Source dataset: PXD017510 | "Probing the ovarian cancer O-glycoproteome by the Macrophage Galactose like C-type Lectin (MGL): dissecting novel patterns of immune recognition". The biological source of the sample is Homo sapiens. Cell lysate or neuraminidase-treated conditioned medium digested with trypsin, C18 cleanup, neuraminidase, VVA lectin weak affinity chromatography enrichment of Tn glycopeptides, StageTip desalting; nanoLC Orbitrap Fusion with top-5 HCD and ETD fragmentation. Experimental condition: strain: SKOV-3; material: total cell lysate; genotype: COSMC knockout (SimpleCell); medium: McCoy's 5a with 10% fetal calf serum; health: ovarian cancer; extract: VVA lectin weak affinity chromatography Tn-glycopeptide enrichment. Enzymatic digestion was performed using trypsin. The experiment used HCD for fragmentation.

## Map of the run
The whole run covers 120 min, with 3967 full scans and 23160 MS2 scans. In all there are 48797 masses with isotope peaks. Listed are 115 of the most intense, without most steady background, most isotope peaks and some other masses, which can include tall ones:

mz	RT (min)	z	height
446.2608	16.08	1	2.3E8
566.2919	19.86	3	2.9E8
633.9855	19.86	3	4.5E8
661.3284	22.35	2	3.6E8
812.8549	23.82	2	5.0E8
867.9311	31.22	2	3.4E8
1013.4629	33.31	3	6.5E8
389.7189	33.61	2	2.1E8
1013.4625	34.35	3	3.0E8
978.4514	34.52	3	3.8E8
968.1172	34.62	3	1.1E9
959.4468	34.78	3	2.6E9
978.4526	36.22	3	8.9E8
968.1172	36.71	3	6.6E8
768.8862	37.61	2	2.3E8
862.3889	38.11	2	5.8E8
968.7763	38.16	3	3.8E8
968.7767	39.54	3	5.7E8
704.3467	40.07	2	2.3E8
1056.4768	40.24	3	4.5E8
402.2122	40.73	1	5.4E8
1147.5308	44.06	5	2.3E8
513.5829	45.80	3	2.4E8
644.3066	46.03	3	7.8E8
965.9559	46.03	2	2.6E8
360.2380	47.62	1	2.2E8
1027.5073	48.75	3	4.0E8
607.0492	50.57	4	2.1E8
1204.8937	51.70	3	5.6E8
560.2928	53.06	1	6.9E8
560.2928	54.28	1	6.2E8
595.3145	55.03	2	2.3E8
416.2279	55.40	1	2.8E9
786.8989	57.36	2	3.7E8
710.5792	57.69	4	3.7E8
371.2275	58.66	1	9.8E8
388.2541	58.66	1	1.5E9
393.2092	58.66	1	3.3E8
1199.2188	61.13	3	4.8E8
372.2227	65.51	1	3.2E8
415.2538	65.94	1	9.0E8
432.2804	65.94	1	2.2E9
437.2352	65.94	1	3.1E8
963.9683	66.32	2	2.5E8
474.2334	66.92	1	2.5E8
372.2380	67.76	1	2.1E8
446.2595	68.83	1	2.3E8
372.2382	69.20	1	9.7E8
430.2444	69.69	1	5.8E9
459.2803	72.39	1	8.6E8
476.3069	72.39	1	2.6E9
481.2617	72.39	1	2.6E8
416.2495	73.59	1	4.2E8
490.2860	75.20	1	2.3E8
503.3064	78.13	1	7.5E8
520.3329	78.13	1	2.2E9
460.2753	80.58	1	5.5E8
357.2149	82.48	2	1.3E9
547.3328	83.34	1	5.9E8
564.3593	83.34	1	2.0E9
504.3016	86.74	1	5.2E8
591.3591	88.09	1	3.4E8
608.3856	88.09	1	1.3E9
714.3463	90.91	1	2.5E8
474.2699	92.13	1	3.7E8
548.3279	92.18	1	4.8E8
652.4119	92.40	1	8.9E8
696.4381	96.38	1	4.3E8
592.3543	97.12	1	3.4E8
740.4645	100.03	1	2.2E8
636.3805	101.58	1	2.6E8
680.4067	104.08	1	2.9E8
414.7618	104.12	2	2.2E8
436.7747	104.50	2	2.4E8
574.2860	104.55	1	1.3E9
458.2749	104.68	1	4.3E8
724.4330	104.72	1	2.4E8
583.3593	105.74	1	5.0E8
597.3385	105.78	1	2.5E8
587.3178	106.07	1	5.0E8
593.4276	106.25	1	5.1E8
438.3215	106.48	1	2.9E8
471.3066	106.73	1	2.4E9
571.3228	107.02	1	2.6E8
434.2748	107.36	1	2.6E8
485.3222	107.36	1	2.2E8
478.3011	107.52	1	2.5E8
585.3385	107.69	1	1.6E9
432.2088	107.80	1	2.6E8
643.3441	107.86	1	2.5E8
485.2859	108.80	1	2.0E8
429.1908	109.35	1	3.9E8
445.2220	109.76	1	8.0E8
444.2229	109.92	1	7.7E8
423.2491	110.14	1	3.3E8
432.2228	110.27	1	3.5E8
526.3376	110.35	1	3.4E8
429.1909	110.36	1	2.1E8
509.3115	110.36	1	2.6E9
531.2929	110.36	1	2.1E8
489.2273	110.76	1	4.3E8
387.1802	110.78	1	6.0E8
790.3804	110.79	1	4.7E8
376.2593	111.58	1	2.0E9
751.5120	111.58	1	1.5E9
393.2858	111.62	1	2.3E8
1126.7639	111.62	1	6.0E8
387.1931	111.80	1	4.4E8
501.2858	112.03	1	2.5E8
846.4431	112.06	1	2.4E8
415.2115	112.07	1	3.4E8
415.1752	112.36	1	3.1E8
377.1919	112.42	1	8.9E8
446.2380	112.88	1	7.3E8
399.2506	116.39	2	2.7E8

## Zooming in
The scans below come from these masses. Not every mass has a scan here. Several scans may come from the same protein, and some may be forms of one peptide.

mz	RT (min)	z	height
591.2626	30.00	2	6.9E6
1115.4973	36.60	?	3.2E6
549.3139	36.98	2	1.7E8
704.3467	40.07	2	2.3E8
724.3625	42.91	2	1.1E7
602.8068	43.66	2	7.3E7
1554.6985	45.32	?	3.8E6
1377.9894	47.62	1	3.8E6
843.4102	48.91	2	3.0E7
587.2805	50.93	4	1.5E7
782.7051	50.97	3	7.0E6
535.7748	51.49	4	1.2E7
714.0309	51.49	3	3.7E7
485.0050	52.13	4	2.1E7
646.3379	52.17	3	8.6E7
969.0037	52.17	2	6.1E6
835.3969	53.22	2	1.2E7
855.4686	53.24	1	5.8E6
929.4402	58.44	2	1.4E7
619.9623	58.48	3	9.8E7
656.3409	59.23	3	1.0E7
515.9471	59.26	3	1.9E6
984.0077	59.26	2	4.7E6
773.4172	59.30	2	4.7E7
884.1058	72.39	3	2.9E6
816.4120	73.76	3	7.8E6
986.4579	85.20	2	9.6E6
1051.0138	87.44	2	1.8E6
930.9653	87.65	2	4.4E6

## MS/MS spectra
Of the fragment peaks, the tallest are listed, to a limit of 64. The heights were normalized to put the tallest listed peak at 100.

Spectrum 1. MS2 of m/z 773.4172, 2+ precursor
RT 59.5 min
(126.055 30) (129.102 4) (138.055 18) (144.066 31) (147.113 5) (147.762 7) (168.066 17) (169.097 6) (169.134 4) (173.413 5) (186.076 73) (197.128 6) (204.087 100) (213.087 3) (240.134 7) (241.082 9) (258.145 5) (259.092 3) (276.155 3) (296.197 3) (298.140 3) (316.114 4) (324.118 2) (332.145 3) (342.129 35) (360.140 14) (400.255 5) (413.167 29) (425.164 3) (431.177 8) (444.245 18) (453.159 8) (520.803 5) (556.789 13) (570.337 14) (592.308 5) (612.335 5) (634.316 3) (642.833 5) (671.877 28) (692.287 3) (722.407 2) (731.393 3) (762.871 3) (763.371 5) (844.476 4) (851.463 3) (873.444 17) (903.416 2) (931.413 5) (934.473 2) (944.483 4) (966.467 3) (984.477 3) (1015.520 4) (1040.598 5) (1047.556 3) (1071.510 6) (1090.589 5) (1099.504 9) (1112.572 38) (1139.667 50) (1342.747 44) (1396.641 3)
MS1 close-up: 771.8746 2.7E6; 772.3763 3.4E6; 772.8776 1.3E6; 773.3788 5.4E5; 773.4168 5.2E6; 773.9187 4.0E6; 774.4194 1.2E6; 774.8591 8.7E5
Peak identities:
m/z 129.102: y1-H2O
m/z 138.055: oxonium HexNAc fragment
m/z 144.066: oxonium HexNAc fragment
m/z 147.113: y1
m/z 168.066: oxonium HexNAc-2H2O
m/z 169.134: a2
m/z 186.076: oxonium HexNAc-H2O
m/z 197.128: b2
m/z 204.087: oxonium HexNAc
m/z 296.197: b3
m/z 332.145: ETT internal
m/z 400.255: y4
m/z 520.803: y10++
m/z 570.337: Y0++
m/z 671.877: Y1++
m/z 722.407: b7-H2O
m/z 731.393: y7
m/z 844.476: y8
m/z 1040.598: y10
m/z 1139.667: Y0
m/z 1342.747: Y1
ID: VPVLETTPVGK + O-linked sugar of composition HexNAc2 (+406.159 Da) (site open)
How sure: 0.90
Source protein: Versican core protein (VCAN, P13611)

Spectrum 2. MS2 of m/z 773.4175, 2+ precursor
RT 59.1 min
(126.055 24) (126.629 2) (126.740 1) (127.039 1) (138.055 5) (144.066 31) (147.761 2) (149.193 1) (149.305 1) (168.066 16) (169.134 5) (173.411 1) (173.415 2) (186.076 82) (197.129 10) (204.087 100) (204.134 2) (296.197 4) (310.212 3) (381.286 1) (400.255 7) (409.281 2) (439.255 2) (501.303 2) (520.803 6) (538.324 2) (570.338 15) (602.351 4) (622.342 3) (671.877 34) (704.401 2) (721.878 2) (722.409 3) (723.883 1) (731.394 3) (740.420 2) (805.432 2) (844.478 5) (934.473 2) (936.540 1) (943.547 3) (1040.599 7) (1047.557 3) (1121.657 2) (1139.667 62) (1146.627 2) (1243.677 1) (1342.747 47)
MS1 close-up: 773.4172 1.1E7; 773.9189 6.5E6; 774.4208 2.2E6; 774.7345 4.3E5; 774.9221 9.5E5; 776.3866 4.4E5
Peak identities: no assignments
ID: unknown

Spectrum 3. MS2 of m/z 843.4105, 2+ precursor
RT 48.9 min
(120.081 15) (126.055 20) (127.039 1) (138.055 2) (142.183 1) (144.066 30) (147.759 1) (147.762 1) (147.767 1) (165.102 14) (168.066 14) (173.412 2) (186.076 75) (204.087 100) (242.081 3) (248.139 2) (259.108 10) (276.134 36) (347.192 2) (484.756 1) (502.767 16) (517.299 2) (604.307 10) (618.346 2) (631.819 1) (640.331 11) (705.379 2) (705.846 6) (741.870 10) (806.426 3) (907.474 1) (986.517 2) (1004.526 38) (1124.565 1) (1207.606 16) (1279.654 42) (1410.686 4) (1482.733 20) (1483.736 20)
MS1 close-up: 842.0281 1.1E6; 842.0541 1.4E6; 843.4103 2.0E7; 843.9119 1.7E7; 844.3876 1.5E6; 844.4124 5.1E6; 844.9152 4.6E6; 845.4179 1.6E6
Peak identities:
m/z 120.081: imm(F)
m/z 248.139: a2
m/z 259.108: b2-NH3
m/z 276.134: b2
m/z 347.192: y3
m/z 517.299: y5
m/z 618.346: y6
m/z 705.379: y7
m/z 705.846: y10++
ID: FQPT[+203.0794]T[+203.0794]STGIAEK
How sure: 0.35
Source protein: Versican core protein (VCAN, P13611), if the peptide is right

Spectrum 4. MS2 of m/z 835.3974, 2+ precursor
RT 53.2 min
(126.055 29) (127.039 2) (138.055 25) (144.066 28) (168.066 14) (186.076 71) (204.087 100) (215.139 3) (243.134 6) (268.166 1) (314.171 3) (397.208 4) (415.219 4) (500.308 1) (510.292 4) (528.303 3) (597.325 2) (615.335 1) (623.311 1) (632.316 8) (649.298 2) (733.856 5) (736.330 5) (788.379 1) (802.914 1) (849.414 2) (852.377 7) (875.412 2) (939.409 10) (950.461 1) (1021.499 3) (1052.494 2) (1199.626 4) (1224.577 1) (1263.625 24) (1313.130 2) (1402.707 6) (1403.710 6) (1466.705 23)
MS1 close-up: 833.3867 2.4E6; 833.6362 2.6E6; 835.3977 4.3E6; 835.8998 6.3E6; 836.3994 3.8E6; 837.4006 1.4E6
Peak identities:
m/z 138.055: oxonium HexNAc fragment
m/z 144.066: oxonium HexNAc fragment
m/z 168.066: oxonium HexNAc-2H2O
m/z 186.076: oxonium HexNAc-H2O
m/z 204.087: oxonium HexNAc
m/z 215.139: a2
m/z 243.134: b2
m/z 314.171: b3
m/z 397.208: b4-H2O
m/z 415.219: b4
m/z 500.308: a5
m/z 510.292: b5-H2O
m/z 528.303: b5
m/z 597.325: b6-H2O
m/z 615.335: b6
m/z 632.316: Y0++
m/z 649.298: y5
m/z 733.856: Y1++
m/z 736.330: y6
m/z 849.414: y7
m/z 950.461: y8
m/z 1021.499: y9
m/z 1263.625: Y0
m/z 1466.705: Y1
ID: LEATISPETM[+15.9949]R with O-linked sugar of composition HexNAc2 (+406.159 Da); the site is not settled
How sure: 0.90
Source protein: Versican core protein (VCAN, P13611)

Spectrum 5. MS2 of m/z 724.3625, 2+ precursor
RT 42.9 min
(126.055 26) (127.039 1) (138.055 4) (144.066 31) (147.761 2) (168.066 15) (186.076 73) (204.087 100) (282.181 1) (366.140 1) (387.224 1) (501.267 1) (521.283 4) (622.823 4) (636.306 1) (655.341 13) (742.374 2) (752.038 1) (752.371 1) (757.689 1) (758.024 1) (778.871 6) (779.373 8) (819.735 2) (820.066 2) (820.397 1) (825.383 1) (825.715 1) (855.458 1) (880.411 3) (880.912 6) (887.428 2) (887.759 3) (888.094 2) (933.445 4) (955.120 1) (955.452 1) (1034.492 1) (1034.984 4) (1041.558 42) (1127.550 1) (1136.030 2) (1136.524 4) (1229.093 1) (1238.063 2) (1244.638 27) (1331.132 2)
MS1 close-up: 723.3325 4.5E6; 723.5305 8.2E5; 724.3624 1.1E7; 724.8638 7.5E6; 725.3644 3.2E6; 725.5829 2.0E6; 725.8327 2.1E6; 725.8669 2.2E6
Peak identities: no assignments
ID: unknown

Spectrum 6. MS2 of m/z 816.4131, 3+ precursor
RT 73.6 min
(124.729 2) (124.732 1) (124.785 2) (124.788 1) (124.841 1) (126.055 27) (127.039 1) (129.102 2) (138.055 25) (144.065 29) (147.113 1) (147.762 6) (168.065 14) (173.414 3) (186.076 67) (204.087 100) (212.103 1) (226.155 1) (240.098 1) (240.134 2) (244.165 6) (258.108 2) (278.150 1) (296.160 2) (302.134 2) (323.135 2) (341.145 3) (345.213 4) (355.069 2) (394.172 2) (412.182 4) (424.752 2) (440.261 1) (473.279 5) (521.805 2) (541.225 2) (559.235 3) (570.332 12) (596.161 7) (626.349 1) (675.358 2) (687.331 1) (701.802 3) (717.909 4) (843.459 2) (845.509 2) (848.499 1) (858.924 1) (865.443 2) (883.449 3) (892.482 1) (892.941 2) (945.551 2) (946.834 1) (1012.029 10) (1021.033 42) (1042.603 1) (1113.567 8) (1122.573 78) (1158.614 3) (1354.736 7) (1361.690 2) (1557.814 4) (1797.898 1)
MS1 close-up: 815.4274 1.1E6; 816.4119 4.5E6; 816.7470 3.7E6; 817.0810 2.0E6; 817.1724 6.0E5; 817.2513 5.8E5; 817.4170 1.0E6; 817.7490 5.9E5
Peak identities: no assignments
ID: not identified

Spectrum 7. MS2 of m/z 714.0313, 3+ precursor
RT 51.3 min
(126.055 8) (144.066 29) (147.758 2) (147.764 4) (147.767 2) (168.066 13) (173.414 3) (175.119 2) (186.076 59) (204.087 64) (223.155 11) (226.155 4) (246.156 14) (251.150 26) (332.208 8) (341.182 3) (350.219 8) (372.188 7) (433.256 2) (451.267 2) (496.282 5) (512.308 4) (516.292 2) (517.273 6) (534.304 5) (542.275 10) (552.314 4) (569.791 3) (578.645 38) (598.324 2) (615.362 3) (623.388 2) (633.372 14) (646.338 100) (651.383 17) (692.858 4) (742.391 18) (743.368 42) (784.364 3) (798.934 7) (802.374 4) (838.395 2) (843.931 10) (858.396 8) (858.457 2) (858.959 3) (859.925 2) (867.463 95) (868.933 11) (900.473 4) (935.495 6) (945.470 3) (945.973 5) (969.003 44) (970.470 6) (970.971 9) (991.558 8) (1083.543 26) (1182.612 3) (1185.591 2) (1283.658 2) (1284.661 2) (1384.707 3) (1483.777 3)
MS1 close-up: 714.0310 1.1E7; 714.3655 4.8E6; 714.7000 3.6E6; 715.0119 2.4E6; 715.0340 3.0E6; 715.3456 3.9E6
Peak identities:
m/z 175.119: y1
m/z 223.155: a2
m/z 246.156: y2
m/z 251.150: b2
m/z 332.208: b3-H2O
m/z 341.182: PKD internal
m/z 350.219: b3
m/z 372.188: y7++
m/z 517.273: y5
m/z 542.275: y10++
m/z 743.368: y7
m/z 858.396: y8
m/z 945.470: y14++
m/z 945.973: y14++ isotope
m/z 1083.543: y10
m/z 1182.612: y11
ID: HLVT[+203.0794]T[+203.0794]VPKDPEAAEAR
How sure: 0.70
Source protein: Versican core protein (VCAN, P13611), if the peptide is right

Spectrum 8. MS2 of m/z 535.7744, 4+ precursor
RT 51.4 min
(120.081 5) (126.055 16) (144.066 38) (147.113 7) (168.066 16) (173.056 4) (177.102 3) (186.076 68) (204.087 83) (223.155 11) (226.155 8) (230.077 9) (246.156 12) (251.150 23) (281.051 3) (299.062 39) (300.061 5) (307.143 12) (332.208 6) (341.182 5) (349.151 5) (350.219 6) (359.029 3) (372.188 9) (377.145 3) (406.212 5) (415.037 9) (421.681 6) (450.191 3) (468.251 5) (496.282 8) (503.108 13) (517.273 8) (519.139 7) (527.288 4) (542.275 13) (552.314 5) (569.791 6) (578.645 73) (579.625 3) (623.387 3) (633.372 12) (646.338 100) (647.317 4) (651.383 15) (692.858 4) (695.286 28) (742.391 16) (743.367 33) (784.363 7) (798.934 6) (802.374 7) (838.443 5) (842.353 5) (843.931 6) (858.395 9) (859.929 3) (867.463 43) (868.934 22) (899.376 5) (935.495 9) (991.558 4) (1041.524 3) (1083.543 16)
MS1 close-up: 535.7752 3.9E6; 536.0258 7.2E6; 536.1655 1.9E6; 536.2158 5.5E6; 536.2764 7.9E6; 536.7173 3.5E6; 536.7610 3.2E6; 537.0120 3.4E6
Peak identities:
m/z 223.155: a2
m/z 246.156: y2
m/z 251.150: b2
m/z 332.208: b3-H2O
m/z 350.219: b3
m/z 372.188: y7++
m/z 517.273: y5
m/z 542.275: y10++
m/z 743.367: y7
m/z 858.395: y8
m/z 1083.543: y10
ID: HLVT[+203.0794]T[+203.0794]VPKDPEAAEAR
How sure: 0.40
Source protein: Versican core protein (VCAN, P13611), if the peptide is right

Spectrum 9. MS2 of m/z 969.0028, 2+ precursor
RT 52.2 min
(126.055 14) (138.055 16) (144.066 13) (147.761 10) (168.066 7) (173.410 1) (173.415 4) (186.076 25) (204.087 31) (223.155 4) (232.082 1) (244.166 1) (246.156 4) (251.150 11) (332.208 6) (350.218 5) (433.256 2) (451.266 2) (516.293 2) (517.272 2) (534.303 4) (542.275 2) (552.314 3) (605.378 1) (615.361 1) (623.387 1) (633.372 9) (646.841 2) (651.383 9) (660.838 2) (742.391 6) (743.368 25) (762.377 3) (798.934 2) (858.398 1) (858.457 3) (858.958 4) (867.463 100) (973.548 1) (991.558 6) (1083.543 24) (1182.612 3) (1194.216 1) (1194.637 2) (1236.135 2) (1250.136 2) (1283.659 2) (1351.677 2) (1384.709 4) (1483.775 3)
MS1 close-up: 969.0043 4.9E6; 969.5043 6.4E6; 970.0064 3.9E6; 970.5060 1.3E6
Peak identities:
m/z 138.055: oxonium HexNAc fragment
m/z 144.066: oxonium HexNAc fragment
m/z 168.066: oxonium HexNAc-2H2O
m/z 186.076: oxonium HexNAc-H2O
m/z 204.087: oxonium HexNAc
m/z 223.155: a2
m/z 246.156: y2
m/z 251.150: b2
m/z 332.208: b3-H2O
m/z 350.218: b3
m/z 433.256: b4-H2O
m/z 451.266: b4
m/z 517.272: y5
m/z 534.303: b5-H2O
m/z 542.275: y10++
m/z 552.314: b5
m/z 623.387: a6
m/z 633.372: b6-H2O
m/z 651.383: b6
m/z 742.391: y14++
m/z 743.368: y7
m/z 798.934: y15++
m/z 858.398: y8
m/z 867.463: Y0++
m/z 973.548: b9-H2O
m/z 991.558: b9
m/z 1083.543: y10
m/z 1182.612: y11
m/z 1283.659: y12
m/z 1384.709: y13
m/z 1483.775: y14
ID: HLVTTVPKDPEAAEAR and O-linked sugar of composition HexNAc1 (+203.079 Da), position not fixed by the fragments
How sure: 0.90
Source protein: Versican core protein (VCAN, P13611)

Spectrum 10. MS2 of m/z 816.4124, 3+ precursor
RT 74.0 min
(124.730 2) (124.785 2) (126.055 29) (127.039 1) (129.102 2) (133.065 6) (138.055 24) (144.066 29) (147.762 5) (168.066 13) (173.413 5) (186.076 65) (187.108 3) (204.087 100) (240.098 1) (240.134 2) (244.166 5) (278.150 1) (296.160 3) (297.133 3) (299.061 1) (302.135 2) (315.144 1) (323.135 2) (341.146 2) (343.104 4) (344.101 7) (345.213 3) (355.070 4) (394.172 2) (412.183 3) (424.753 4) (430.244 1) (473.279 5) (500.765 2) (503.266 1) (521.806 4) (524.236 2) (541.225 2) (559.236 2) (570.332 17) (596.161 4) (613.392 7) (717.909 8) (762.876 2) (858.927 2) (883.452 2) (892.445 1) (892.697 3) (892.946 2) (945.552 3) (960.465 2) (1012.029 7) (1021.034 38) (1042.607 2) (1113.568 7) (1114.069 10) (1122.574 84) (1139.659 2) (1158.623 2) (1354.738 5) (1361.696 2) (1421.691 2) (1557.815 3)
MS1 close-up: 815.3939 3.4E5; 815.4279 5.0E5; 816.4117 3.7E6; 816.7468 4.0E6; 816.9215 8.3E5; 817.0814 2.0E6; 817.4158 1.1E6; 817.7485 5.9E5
Peak identities: no assignments
ID: no reliable match

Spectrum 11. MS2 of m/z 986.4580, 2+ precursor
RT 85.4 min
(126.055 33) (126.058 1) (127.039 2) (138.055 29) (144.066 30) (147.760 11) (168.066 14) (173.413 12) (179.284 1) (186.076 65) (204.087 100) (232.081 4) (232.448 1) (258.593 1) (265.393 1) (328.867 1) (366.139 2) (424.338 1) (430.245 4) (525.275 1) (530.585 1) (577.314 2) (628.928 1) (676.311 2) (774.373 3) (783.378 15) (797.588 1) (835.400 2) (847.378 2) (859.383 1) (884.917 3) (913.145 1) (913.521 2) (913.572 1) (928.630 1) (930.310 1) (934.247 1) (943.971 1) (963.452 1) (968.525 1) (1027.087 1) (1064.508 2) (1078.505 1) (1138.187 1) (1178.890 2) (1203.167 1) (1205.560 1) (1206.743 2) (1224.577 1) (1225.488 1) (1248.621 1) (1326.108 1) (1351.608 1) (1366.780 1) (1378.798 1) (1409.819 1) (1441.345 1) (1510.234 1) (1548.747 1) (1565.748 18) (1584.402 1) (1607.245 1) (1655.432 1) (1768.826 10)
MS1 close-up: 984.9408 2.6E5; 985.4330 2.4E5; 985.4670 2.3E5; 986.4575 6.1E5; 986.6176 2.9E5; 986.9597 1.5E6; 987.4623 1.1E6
Peak identities:
m/z 430.245: y3
m/z 577.314: y4
m/z 676.311: y9-NH3++
m/z 835.400: y6
m/z 963.452: y7
m/z 1064.508: y8
m/z 1351.608: y9-NH3
ID: IT[+203.0794]EGT[+203.0794]TQEEFPWK
How sure: 0.35
Source protein: Versican core protein (VCAN, P13611), if the peptide is right

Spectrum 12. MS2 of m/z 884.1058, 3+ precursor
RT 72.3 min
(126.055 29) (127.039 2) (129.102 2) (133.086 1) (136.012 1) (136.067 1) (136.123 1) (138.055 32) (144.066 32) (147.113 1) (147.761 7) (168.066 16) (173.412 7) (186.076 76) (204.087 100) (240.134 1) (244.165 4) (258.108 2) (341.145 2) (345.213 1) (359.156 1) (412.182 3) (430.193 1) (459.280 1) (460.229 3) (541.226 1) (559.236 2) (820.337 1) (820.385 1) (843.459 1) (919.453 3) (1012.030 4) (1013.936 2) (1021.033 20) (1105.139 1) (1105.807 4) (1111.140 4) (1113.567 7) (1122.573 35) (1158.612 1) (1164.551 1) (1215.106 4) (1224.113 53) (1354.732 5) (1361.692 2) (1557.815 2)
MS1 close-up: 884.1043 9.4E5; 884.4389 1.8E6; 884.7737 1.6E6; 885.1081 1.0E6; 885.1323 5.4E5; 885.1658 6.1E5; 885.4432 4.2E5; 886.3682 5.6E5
Peak identities:
m/z 129.102: y1-H2O
m/z 138.055: oxonium HexNAc fragment
m/z 144.066: oxonium HexNAc fragment
m/z 147.113: y1
m/z 168.066: oxonium HexNAc-2H2O
m/z 186.076: oxonium HexNAc-H2O
m/z 204.087: oxonium HexNAc
m/z 244.165: y2
m/z 258.108: b2
m/z 341.145: b3-H2O
m/z 345.213: y3
m/z 359.156: b3
m/z 412.182: b4-H2O
m/z 430.193: b4
m/z 541.226: b5-H2O
m/z 559.236: b5
m/z 1021.033: Y0++
m/z 1122.573: Y1++
m/z 1158.612: y11
m/z 1354.732: y13
ID: EQTAEKPVPALSSTAWTPK and O-linked sugar of composition HexNAc3 (+609.238 Da), position not fixed by the fragments
How sure: 0.90
Source protein: Versican core protein (VCAN, P13611)

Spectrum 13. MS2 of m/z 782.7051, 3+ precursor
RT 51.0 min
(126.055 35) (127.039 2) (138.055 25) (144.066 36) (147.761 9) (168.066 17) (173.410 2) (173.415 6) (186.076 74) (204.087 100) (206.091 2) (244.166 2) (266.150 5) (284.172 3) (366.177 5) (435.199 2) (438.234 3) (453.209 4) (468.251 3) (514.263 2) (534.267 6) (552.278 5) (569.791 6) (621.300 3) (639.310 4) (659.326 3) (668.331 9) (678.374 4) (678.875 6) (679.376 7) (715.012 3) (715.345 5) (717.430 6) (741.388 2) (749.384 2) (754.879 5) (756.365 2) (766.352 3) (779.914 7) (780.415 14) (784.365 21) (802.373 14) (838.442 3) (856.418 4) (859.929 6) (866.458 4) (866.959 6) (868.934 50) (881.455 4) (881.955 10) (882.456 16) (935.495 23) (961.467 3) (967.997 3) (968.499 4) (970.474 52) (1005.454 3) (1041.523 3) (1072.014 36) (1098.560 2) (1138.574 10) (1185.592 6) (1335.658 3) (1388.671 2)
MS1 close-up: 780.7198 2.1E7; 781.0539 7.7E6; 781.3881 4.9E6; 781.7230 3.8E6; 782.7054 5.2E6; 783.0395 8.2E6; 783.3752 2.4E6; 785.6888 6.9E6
Peak identities:
m/z 138.055: oxonium HexNAc fragment
m/z 144.066: oxonium HexNAc fragment
m/z 168.066: oxonium HexNAc-2H2O
m/z 186.076: oxonium HexNAc-H2O
m/z 204.087: oxonium HexNAc
m/z 284.172: y2
m/z 366.177: b3
m/z 435.199: b4-H2O
m/z 453.209: b4
m/z 468.251: y9++
m/z 514.263: y4
m/z 534.267: b5-H2O
m/z 552.278: b5
m/z 621.300: b6-H2O
m/z 639.310: b6
m/z 741.388: y7
m/z 754.879: y14++
m/z 784.365: b7-H2O
m/z 802.373: b7
m/z 838.442: y8
m/z 868.934: Y0++
m/z 935.495: y9
m/z 970.474: Y1++
m/z 1098.560: y10
m/z 1185.592: y11
ID: IDHSVSYPPGAVTEHK with O-linked sugar of composition HexNAc3 (+609.238 Da) (unlocalised)
How sure: 0.90
Source protein: Versican core protein (VCAN, P13611)

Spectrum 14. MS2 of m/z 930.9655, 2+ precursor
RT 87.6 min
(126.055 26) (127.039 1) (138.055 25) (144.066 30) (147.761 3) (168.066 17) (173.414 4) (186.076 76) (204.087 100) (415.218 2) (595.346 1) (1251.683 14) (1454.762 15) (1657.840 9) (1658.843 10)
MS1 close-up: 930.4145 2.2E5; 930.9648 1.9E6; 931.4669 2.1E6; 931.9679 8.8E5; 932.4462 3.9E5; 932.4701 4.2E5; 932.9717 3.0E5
Peak identities: no assignments
ID: unknown

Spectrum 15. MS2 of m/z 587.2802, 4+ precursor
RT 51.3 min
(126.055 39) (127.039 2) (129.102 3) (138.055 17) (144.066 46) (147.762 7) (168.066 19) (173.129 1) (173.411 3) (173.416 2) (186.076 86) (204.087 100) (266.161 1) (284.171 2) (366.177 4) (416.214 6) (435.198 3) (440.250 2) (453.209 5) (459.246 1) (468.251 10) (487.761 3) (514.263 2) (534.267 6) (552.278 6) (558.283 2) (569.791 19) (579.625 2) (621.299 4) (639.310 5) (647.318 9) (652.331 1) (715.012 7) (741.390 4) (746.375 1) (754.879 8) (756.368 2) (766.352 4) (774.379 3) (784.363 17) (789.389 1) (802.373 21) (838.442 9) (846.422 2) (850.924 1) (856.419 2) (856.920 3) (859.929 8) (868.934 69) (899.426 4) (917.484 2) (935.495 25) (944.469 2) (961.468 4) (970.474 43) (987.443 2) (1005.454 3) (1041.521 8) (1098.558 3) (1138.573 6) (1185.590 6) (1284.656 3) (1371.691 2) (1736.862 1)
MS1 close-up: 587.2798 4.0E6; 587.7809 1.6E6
Peak identities:
m/z 129.102: y1-H2O
m/z 138.055: oxonium HexNAc fragment
m/z 144.066: oxonium HexNAc fragment
m/z 168.066: oxonium HexNAc-2H2O
m/z 186.076: oxonium HexNAc-H2O
m/z 204.087: oxonium HexNAc
m/z 266.161: y2-H2O
m/z 284.171: y2
m/z 366.177: b3
m/z 435.198: b4-H2O
m/z 453.209: b4
m/z 459.246: y9-H2O++
m/z 468.251: y9++
m/z 514.263: y4
m/z 534.267: b5-H2O
m/z 552.278: b5
m/z 579.625: Y0+++
m/z 621.299: b6-H2O
m/z 639.310: b6
m/z 647.318: Y1+++
m/z 741.390: y7
m/z 754.879: y14++
m/z 774.379: a7
m/z 784.363: b7-H2O
m/z 802.373: b7
m/z 838.442: y8
m/z 868.934: Y0++
m/z 899.426: b8
m/z 917.484: y9-H2O
m/z 935.495: y9
m/z 970.474: Y1++
m/z 1098.558: y10
m/z 1185.590: y11
m/z 1284.656: y12
m/z 1371.691: y13
m/z 1736.862: Y0
ID: IDHSVSYPPGAVTEHK, carrying O-linked sugar of composition HexNAc3 (+609.238 Da) at an undetermined site
How sure: 0.90
Source protein: Versican core protein (VCAN, P13611)

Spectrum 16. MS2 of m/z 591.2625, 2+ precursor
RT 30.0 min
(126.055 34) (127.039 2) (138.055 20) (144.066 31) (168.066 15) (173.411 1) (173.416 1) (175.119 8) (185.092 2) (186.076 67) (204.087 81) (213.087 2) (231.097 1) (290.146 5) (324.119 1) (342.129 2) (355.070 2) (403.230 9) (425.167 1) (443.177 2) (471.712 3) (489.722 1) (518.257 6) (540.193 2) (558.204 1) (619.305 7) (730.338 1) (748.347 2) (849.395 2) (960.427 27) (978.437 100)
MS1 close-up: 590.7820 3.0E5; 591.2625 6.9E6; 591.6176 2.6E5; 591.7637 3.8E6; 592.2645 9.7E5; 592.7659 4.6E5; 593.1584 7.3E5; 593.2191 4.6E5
Peak identities:
m/z 138.055: oxonium HexNAc fragment
m/z 144.066: oxonium HexNAc fragment
m/z 168.066: oxonium HexNAc-2H2O
m/z 175.119: y1
m/z 186.076: oxonium HexNAc-H2O
m/z 204.087: oxonium HexNAc
m/z 213.087: b2-H2O
m/z 231.097: b2
m/z 290.146: y2
m/z 342.129: b3-H2O
m/z 403.230: y3
m/z 443.177: b4-H2O
m/z 489.722: Y0++
m/z 518.257: y4
m/z 558.204: b5-H2O
m/z 619.305: y5
m/z 730.338: y6-H2O
m/z 748.347: y6
m/z 849.395: y7
m/z 978.437: Y0
ID: ETETDIDR with O-linked sugar of composition HexNAc1 (+203.079 Da) (unlocalised)
How sure: 0.90
Source protein: Versican core protein (VCAN, P13611)

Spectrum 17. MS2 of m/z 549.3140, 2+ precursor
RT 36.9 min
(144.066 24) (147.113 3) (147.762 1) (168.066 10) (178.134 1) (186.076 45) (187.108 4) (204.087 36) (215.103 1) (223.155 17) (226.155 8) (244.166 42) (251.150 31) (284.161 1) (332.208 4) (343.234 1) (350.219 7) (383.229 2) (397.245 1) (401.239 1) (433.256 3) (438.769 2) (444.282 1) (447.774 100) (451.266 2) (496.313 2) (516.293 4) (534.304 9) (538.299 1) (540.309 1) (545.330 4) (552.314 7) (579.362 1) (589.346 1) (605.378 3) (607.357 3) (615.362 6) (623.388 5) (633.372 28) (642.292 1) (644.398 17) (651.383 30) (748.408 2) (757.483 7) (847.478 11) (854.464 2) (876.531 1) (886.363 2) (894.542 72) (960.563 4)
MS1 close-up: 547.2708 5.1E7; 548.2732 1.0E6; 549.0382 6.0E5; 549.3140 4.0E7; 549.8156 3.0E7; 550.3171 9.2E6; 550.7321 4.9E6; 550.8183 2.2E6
Peak identities:
m/z 147.113: y1
m/z 223.155: a2
m/z 226.155: y2-H2O
m/z 244.166: y2
m/z 251.150: b2
m/z 332.208: b3-H2O
m/z 343.234: y3
m/z 350.219: b3
m/z 433.256: b4-H2O
m/z 451.266: b4
m/z 540.309: prec-H2O++
m/z 748.408: y5
m/z 847.478: y6
m/z 854.464: b6
m/z 960.563: y7
ID: HLVTT[+203.0794]VPK
How sure: 0.40
Not ruled out: HLVT[+203.0794]TVPK (0.10)
Source protein: Versican core protein (VCAN, P13611), if the peptide is right

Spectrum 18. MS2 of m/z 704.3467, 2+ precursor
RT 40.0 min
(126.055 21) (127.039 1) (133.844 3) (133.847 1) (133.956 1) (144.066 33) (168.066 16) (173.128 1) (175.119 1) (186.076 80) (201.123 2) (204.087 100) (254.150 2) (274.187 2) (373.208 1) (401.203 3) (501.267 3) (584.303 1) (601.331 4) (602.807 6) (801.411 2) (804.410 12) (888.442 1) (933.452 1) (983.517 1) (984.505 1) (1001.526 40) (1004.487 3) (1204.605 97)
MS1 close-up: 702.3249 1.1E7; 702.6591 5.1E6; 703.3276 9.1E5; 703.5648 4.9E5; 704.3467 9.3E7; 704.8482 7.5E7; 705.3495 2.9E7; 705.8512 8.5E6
Peak identities:
m/z 175.119: y1
m/z 274.187: y2
m/z 804.410: y5
m/z 933.452: y6
m/z 1004.487: y7
ID: LS[+203.0794]AEPT[+203.0794]EVR
How sure: 0.40
Source protein: Versican core protein (VCAN, P13611), if the peptide is right

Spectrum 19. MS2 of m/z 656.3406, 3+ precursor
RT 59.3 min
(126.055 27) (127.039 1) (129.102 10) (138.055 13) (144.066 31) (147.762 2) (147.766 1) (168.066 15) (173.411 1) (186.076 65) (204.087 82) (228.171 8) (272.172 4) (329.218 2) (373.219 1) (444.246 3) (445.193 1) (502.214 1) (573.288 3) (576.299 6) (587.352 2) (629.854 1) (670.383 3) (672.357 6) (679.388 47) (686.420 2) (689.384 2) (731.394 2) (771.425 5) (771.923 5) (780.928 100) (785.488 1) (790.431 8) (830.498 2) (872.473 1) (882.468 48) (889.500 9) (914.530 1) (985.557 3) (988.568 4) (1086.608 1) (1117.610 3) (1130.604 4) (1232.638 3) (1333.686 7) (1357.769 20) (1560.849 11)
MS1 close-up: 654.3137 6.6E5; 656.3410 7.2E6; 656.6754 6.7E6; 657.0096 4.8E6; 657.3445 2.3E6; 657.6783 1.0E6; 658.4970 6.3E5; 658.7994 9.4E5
Peak identities:
m/z 138.055: oxonium HexNAc fragment
m/z 144.066: oxonium HexNAc fragment
m/z 168.066: oxonium HexNAc-2H2O
m/z 186.076: oxonium HexNAc-H2O
m/z 204.087: oxonium HexNAc
m/z 228.171: b2
m/z 272.172: y2
m/z 329.218: b3
m/z 373.219: y3
m/z 444.246: b4
m/z 445.193: TDEV internal
m/z 573.288: b5
m/z 587.352: y5
m/z 629.854: y11++
m/z 672.357: b6
m/z 679.388: Y0++
m/z 686.420: y6
m/z 771.425: b7
m/z 780.928: Y1++
m/z 785.488: y7
m/z 872.473: b8
m/z 914.530: y8
m/z 985.557: b9
m/z 1086.608: b10
m/z 1130.604: y10
m/z 1357.769: Y0
m/z 1560.849: Y1
ID: VKTDEVVTLTPR and O-linked sugar of composition HexNAc3 (+609.238 Da), position not fixed by the fragments
How sure: 0.90
Source protein: Versican core protein (VCAN, P13611)

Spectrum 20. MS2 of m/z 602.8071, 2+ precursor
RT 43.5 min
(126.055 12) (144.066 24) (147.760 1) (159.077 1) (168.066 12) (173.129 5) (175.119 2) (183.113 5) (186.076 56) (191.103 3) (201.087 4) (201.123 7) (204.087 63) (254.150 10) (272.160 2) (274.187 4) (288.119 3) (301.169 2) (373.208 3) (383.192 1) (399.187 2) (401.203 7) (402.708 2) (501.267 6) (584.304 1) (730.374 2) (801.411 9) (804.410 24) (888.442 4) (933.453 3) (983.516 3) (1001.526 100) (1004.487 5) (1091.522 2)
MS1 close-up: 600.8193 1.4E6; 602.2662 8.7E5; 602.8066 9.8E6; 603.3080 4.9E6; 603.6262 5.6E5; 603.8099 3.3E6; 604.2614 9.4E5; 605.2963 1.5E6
Peak identities:
m/z 173.129: a2
m/z 175.119: y1
m/z 183.113: b2-H2O
m/z 201.123: b2
m/z 254.150: b3-H2O
m/z 272.160: b3
m/z 274.187: y2
m/z 288.119: SAE internal
m/z 373.208: a4
m/z 383.192: b4-H2O
m/z 401.203: b4
m/z 402.708: y5++
m/z 804.410: y5
m/z 933.453: y6
m/z 1004.487: y7
m/z 1091.522: y8
ID: LSAEPT[+203.0794]EVR
How sure: 0.85
Source protein: Versican core protein (VCAN, P13611)

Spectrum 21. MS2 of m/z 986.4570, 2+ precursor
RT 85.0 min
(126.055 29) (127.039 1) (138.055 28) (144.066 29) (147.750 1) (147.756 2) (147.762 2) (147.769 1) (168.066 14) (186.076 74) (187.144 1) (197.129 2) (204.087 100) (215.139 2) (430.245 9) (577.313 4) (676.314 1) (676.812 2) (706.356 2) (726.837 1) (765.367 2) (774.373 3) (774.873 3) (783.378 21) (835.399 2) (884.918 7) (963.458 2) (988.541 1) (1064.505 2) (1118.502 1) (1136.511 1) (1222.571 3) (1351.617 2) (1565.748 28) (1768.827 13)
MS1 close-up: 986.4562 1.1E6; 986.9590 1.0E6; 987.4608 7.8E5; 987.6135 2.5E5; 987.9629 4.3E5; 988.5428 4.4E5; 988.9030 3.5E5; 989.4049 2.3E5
Peak identities:
m/z 138.055: oxonium HexNAc fragment
m/z 144.066: oxonium HexNAc fragment
m/z 168.066: oxonium HexNAc-2H2O
m/z 186.076: oxonium HexNAc-H2O
m/z 187.144: a2
m/z 197.129: b2-H2O
m/z 204.087: oxonium HexNAc
m/z 215.139: b2
m/z 430.245: y3
m/z 577.313: y4
m/z 676.314: y11++
m/z 676.812: y11++ isotope
m/z 706.356: y5
m/z 726.837: y12++
m/z 783.378: Y0++
m/z 835.399: y6
m/z 884.918: Y1++
m/z 963.458: y7
m/z 1064.505: y8
m/z 1118.502: b10-H2O
m/z 1136.511: b10
m/z 1222.571: y10
m/z 1351.617: y11
m/z 1565.748: Y0
m/z 1768.827: Y1
ID: ITEGTTQEEFPWK with O-linked sugar of composition HexNAc2 (+406.159 Da); the site is not settled
How sure: 0.90
Source protein: Versican core protein (VCAN, P13611)

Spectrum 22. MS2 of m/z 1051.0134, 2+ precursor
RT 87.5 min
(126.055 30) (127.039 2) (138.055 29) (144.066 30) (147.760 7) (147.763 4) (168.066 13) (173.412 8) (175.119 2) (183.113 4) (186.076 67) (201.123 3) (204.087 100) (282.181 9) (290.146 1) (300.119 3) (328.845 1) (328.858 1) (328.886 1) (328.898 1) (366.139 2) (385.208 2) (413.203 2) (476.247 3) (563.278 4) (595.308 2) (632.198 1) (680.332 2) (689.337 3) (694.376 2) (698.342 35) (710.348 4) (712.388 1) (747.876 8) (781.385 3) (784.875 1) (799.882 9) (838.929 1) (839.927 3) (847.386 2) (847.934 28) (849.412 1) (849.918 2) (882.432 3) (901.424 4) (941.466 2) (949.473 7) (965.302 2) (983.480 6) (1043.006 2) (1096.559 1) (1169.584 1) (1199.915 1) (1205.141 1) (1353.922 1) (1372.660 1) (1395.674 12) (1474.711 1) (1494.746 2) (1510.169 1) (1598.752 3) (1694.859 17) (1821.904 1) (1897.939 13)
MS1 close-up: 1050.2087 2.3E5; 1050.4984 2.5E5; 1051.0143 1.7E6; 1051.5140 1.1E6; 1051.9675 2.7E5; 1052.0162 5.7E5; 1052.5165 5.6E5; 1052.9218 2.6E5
Peak identities: no assignments
ID: unassigned

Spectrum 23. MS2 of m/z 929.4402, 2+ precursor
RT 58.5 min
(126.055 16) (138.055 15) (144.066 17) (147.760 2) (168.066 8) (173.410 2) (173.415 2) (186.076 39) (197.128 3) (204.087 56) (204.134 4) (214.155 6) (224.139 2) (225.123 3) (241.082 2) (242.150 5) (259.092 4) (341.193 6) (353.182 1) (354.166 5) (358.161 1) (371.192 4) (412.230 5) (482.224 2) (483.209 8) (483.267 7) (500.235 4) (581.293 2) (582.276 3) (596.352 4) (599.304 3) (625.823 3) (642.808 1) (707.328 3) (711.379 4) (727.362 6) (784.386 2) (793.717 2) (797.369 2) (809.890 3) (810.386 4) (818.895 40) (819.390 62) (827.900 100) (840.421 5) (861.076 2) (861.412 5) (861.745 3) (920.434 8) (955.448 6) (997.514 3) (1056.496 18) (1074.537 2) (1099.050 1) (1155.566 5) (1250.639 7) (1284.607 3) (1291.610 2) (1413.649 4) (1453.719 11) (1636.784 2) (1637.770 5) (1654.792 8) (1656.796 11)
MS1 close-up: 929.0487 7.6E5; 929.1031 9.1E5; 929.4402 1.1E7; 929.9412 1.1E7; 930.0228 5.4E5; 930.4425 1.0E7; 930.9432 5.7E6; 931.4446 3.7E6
Peak identities:
m/z 138.055: oxonium HexNAc fragment
m/z 144.066: oxonium HexNAc fragment
m/z 168.066: oxonium HexNAc-2H2O
m/z 186.076: oxonium HexNAc-H2O
m/z 204.087: oxonium HexNAc
m/z 204.134: y2
m/z 214.155: a2
m/z 224.139: b2-H2O
m/z 225.123: b2-NH3
m/z 241.082: EE-H2O internal
m/z 242.150: b2
m/z 259.092: EE internal
m/z 341.193: y3
m/z 353.182: b3-H2O
m/z 354.166: b3-NH3
m/z 358.161: EEV internal
m/z 371.192: b3
m/z 412.230: y4
m/z 482.224: b4-H2O
m/z 483.209: b4-NH3
m/z 483.267: y5
m/z 500.235: b4
m/z 581.293: b5-H2O
m/z 582.276: b5-NH3
m/z 596.352: y6
m/z 599.304: b5
m/z 642.808: y12++
m/z 707.328: y13++
m/z 711.379: y7
m/z 797.369: b7-H2O
m/z 827.900: Y0++
m/z 840.421: y8
m/z 955.448: y9
m/z 1056.496: y10
m/z 1155.566: y11
m/z 1284.607: y12
m/z 1413.649: y13
m/z 1654.792: Y0
ID: QLEEVT[+203.0794]DEDIAAHGK
How sure: 0.90
Source protein: Versican core protein (VCAN, P13611)

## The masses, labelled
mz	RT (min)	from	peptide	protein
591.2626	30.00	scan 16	ETETDIDR + O-linked sugar of composition HexNAc1 (+203.079 Da) (site open)	VCAN
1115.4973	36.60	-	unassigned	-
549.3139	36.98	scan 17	HLVTT[+203.0794]VPK (only a guess)	VCAN, if the peptide is right
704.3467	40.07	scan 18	LS[+203.0794]AEPT[+203.0794]EVR (only a guess)	VCAN, if the peptide is right
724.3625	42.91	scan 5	unassigned	-
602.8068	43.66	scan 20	LSAEPT[+203.0794]EVR	VCAN
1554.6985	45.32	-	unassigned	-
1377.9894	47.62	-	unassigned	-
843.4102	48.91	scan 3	FQPT[+203.0794]T[+203.0794]STGIAEK (only a guess)	VCAN, if the peptide is right
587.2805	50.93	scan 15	IDHSVSYPPGAVTEHK + O-linked sugar of composition HexNAc3 (+609.238 Da) (site open)	VCAN
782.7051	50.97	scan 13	IDHSVSYPPGAVTEHK with O-linked sugar of composition HexNAc3 (+609.238 Da); the site is not settled	VCAN
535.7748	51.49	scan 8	HLVT[+203.0794]T[+203.0794]VPKDPEAAEAR (only a guess)	VCAN, if the peptide is right
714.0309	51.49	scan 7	HLVT[+203.0794]T[+203.0794]VPKDPEAAEAR (uncertain)	VCAN, if the peptide is right
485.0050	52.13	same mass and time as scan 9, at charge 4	HLVTTVPKDPEAAEAR + O-linked sugar of composition HexNAc1 (+203.079 Da) (site open)	VCAN
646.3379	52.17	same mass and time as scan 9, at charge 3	HLVTTVPKDPEAAEAR plus O-linked sugar of composition HexNAc1 (+203.079 Da), site not determined	VCAN
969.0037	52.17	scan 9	HLVTTVPKDPEAAEAR plus O-linked sugar of composition HexNAc1 (+203.079 Da), site not determined	VCAN
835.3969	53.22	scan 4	LEATISPETM[+15.9949]R and O-linked sugar of composition HexNAc2 (+406.159 Da), position not fixed by the fragments	VCAN
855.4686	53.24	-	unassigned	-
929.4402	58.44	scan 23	QLEEVT[+203.0794]DEDIAAHGK	VCAN
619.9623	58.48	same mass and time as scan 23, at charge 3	QLEEVT[+203.0794]DEDIAAHGK	VCAN
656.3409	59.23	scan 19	VKTDEVVTLTPR with O-linked sugar of composition HexNAc3 (+609.238 Da); the site is not settled	VCAN
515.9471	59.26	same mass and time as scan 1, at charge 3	VPVLETTPVGK, carrying O-linked sugar of composition HexNAc2 (+406.159 Da) at an undetermined site	VCAN
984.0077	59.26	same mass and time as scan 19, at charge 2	VKTDEVVTLTPR with O-linked sugar of composition HexNAc3 (+609.238 Da) (unlocalised)	VCAN
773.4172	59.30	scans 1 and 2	VPVLETTPVGK with O-linked sugar of composition HexNAc2 (+406.159 Da); the site is not settled	VCAN
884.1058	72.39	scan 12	EQTAEKPVPALSSTAWTPK with O-linked sugar of composition HexNAc3 (+609.238 Da) (unlocalised)	VCAN
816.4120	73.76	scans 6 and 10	unassigned	-
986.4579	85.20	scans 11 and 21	ITEGTTQEEFPWK and O-linked sugar of composition HexNAc2 (+406.159 Da), position not fixed by the fragments	VCAN
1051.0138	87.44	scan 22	unassigned	-
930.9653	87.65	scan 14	unassigned	-

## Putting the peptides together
- Scans 1, 4, 9, 12, 13, 15, 16, 19, 20, 21 and 23: 10 peptides of Versican core protein (VCAN, P13611). These scans cover residues 756-764, 864-878, 1012-1022, 1026-1057, 1087-1125, 1270-1277 and 1415-1430 of its 3396 residues. Scans 3, 7, 8, 11, 17 and 18 may belong here too.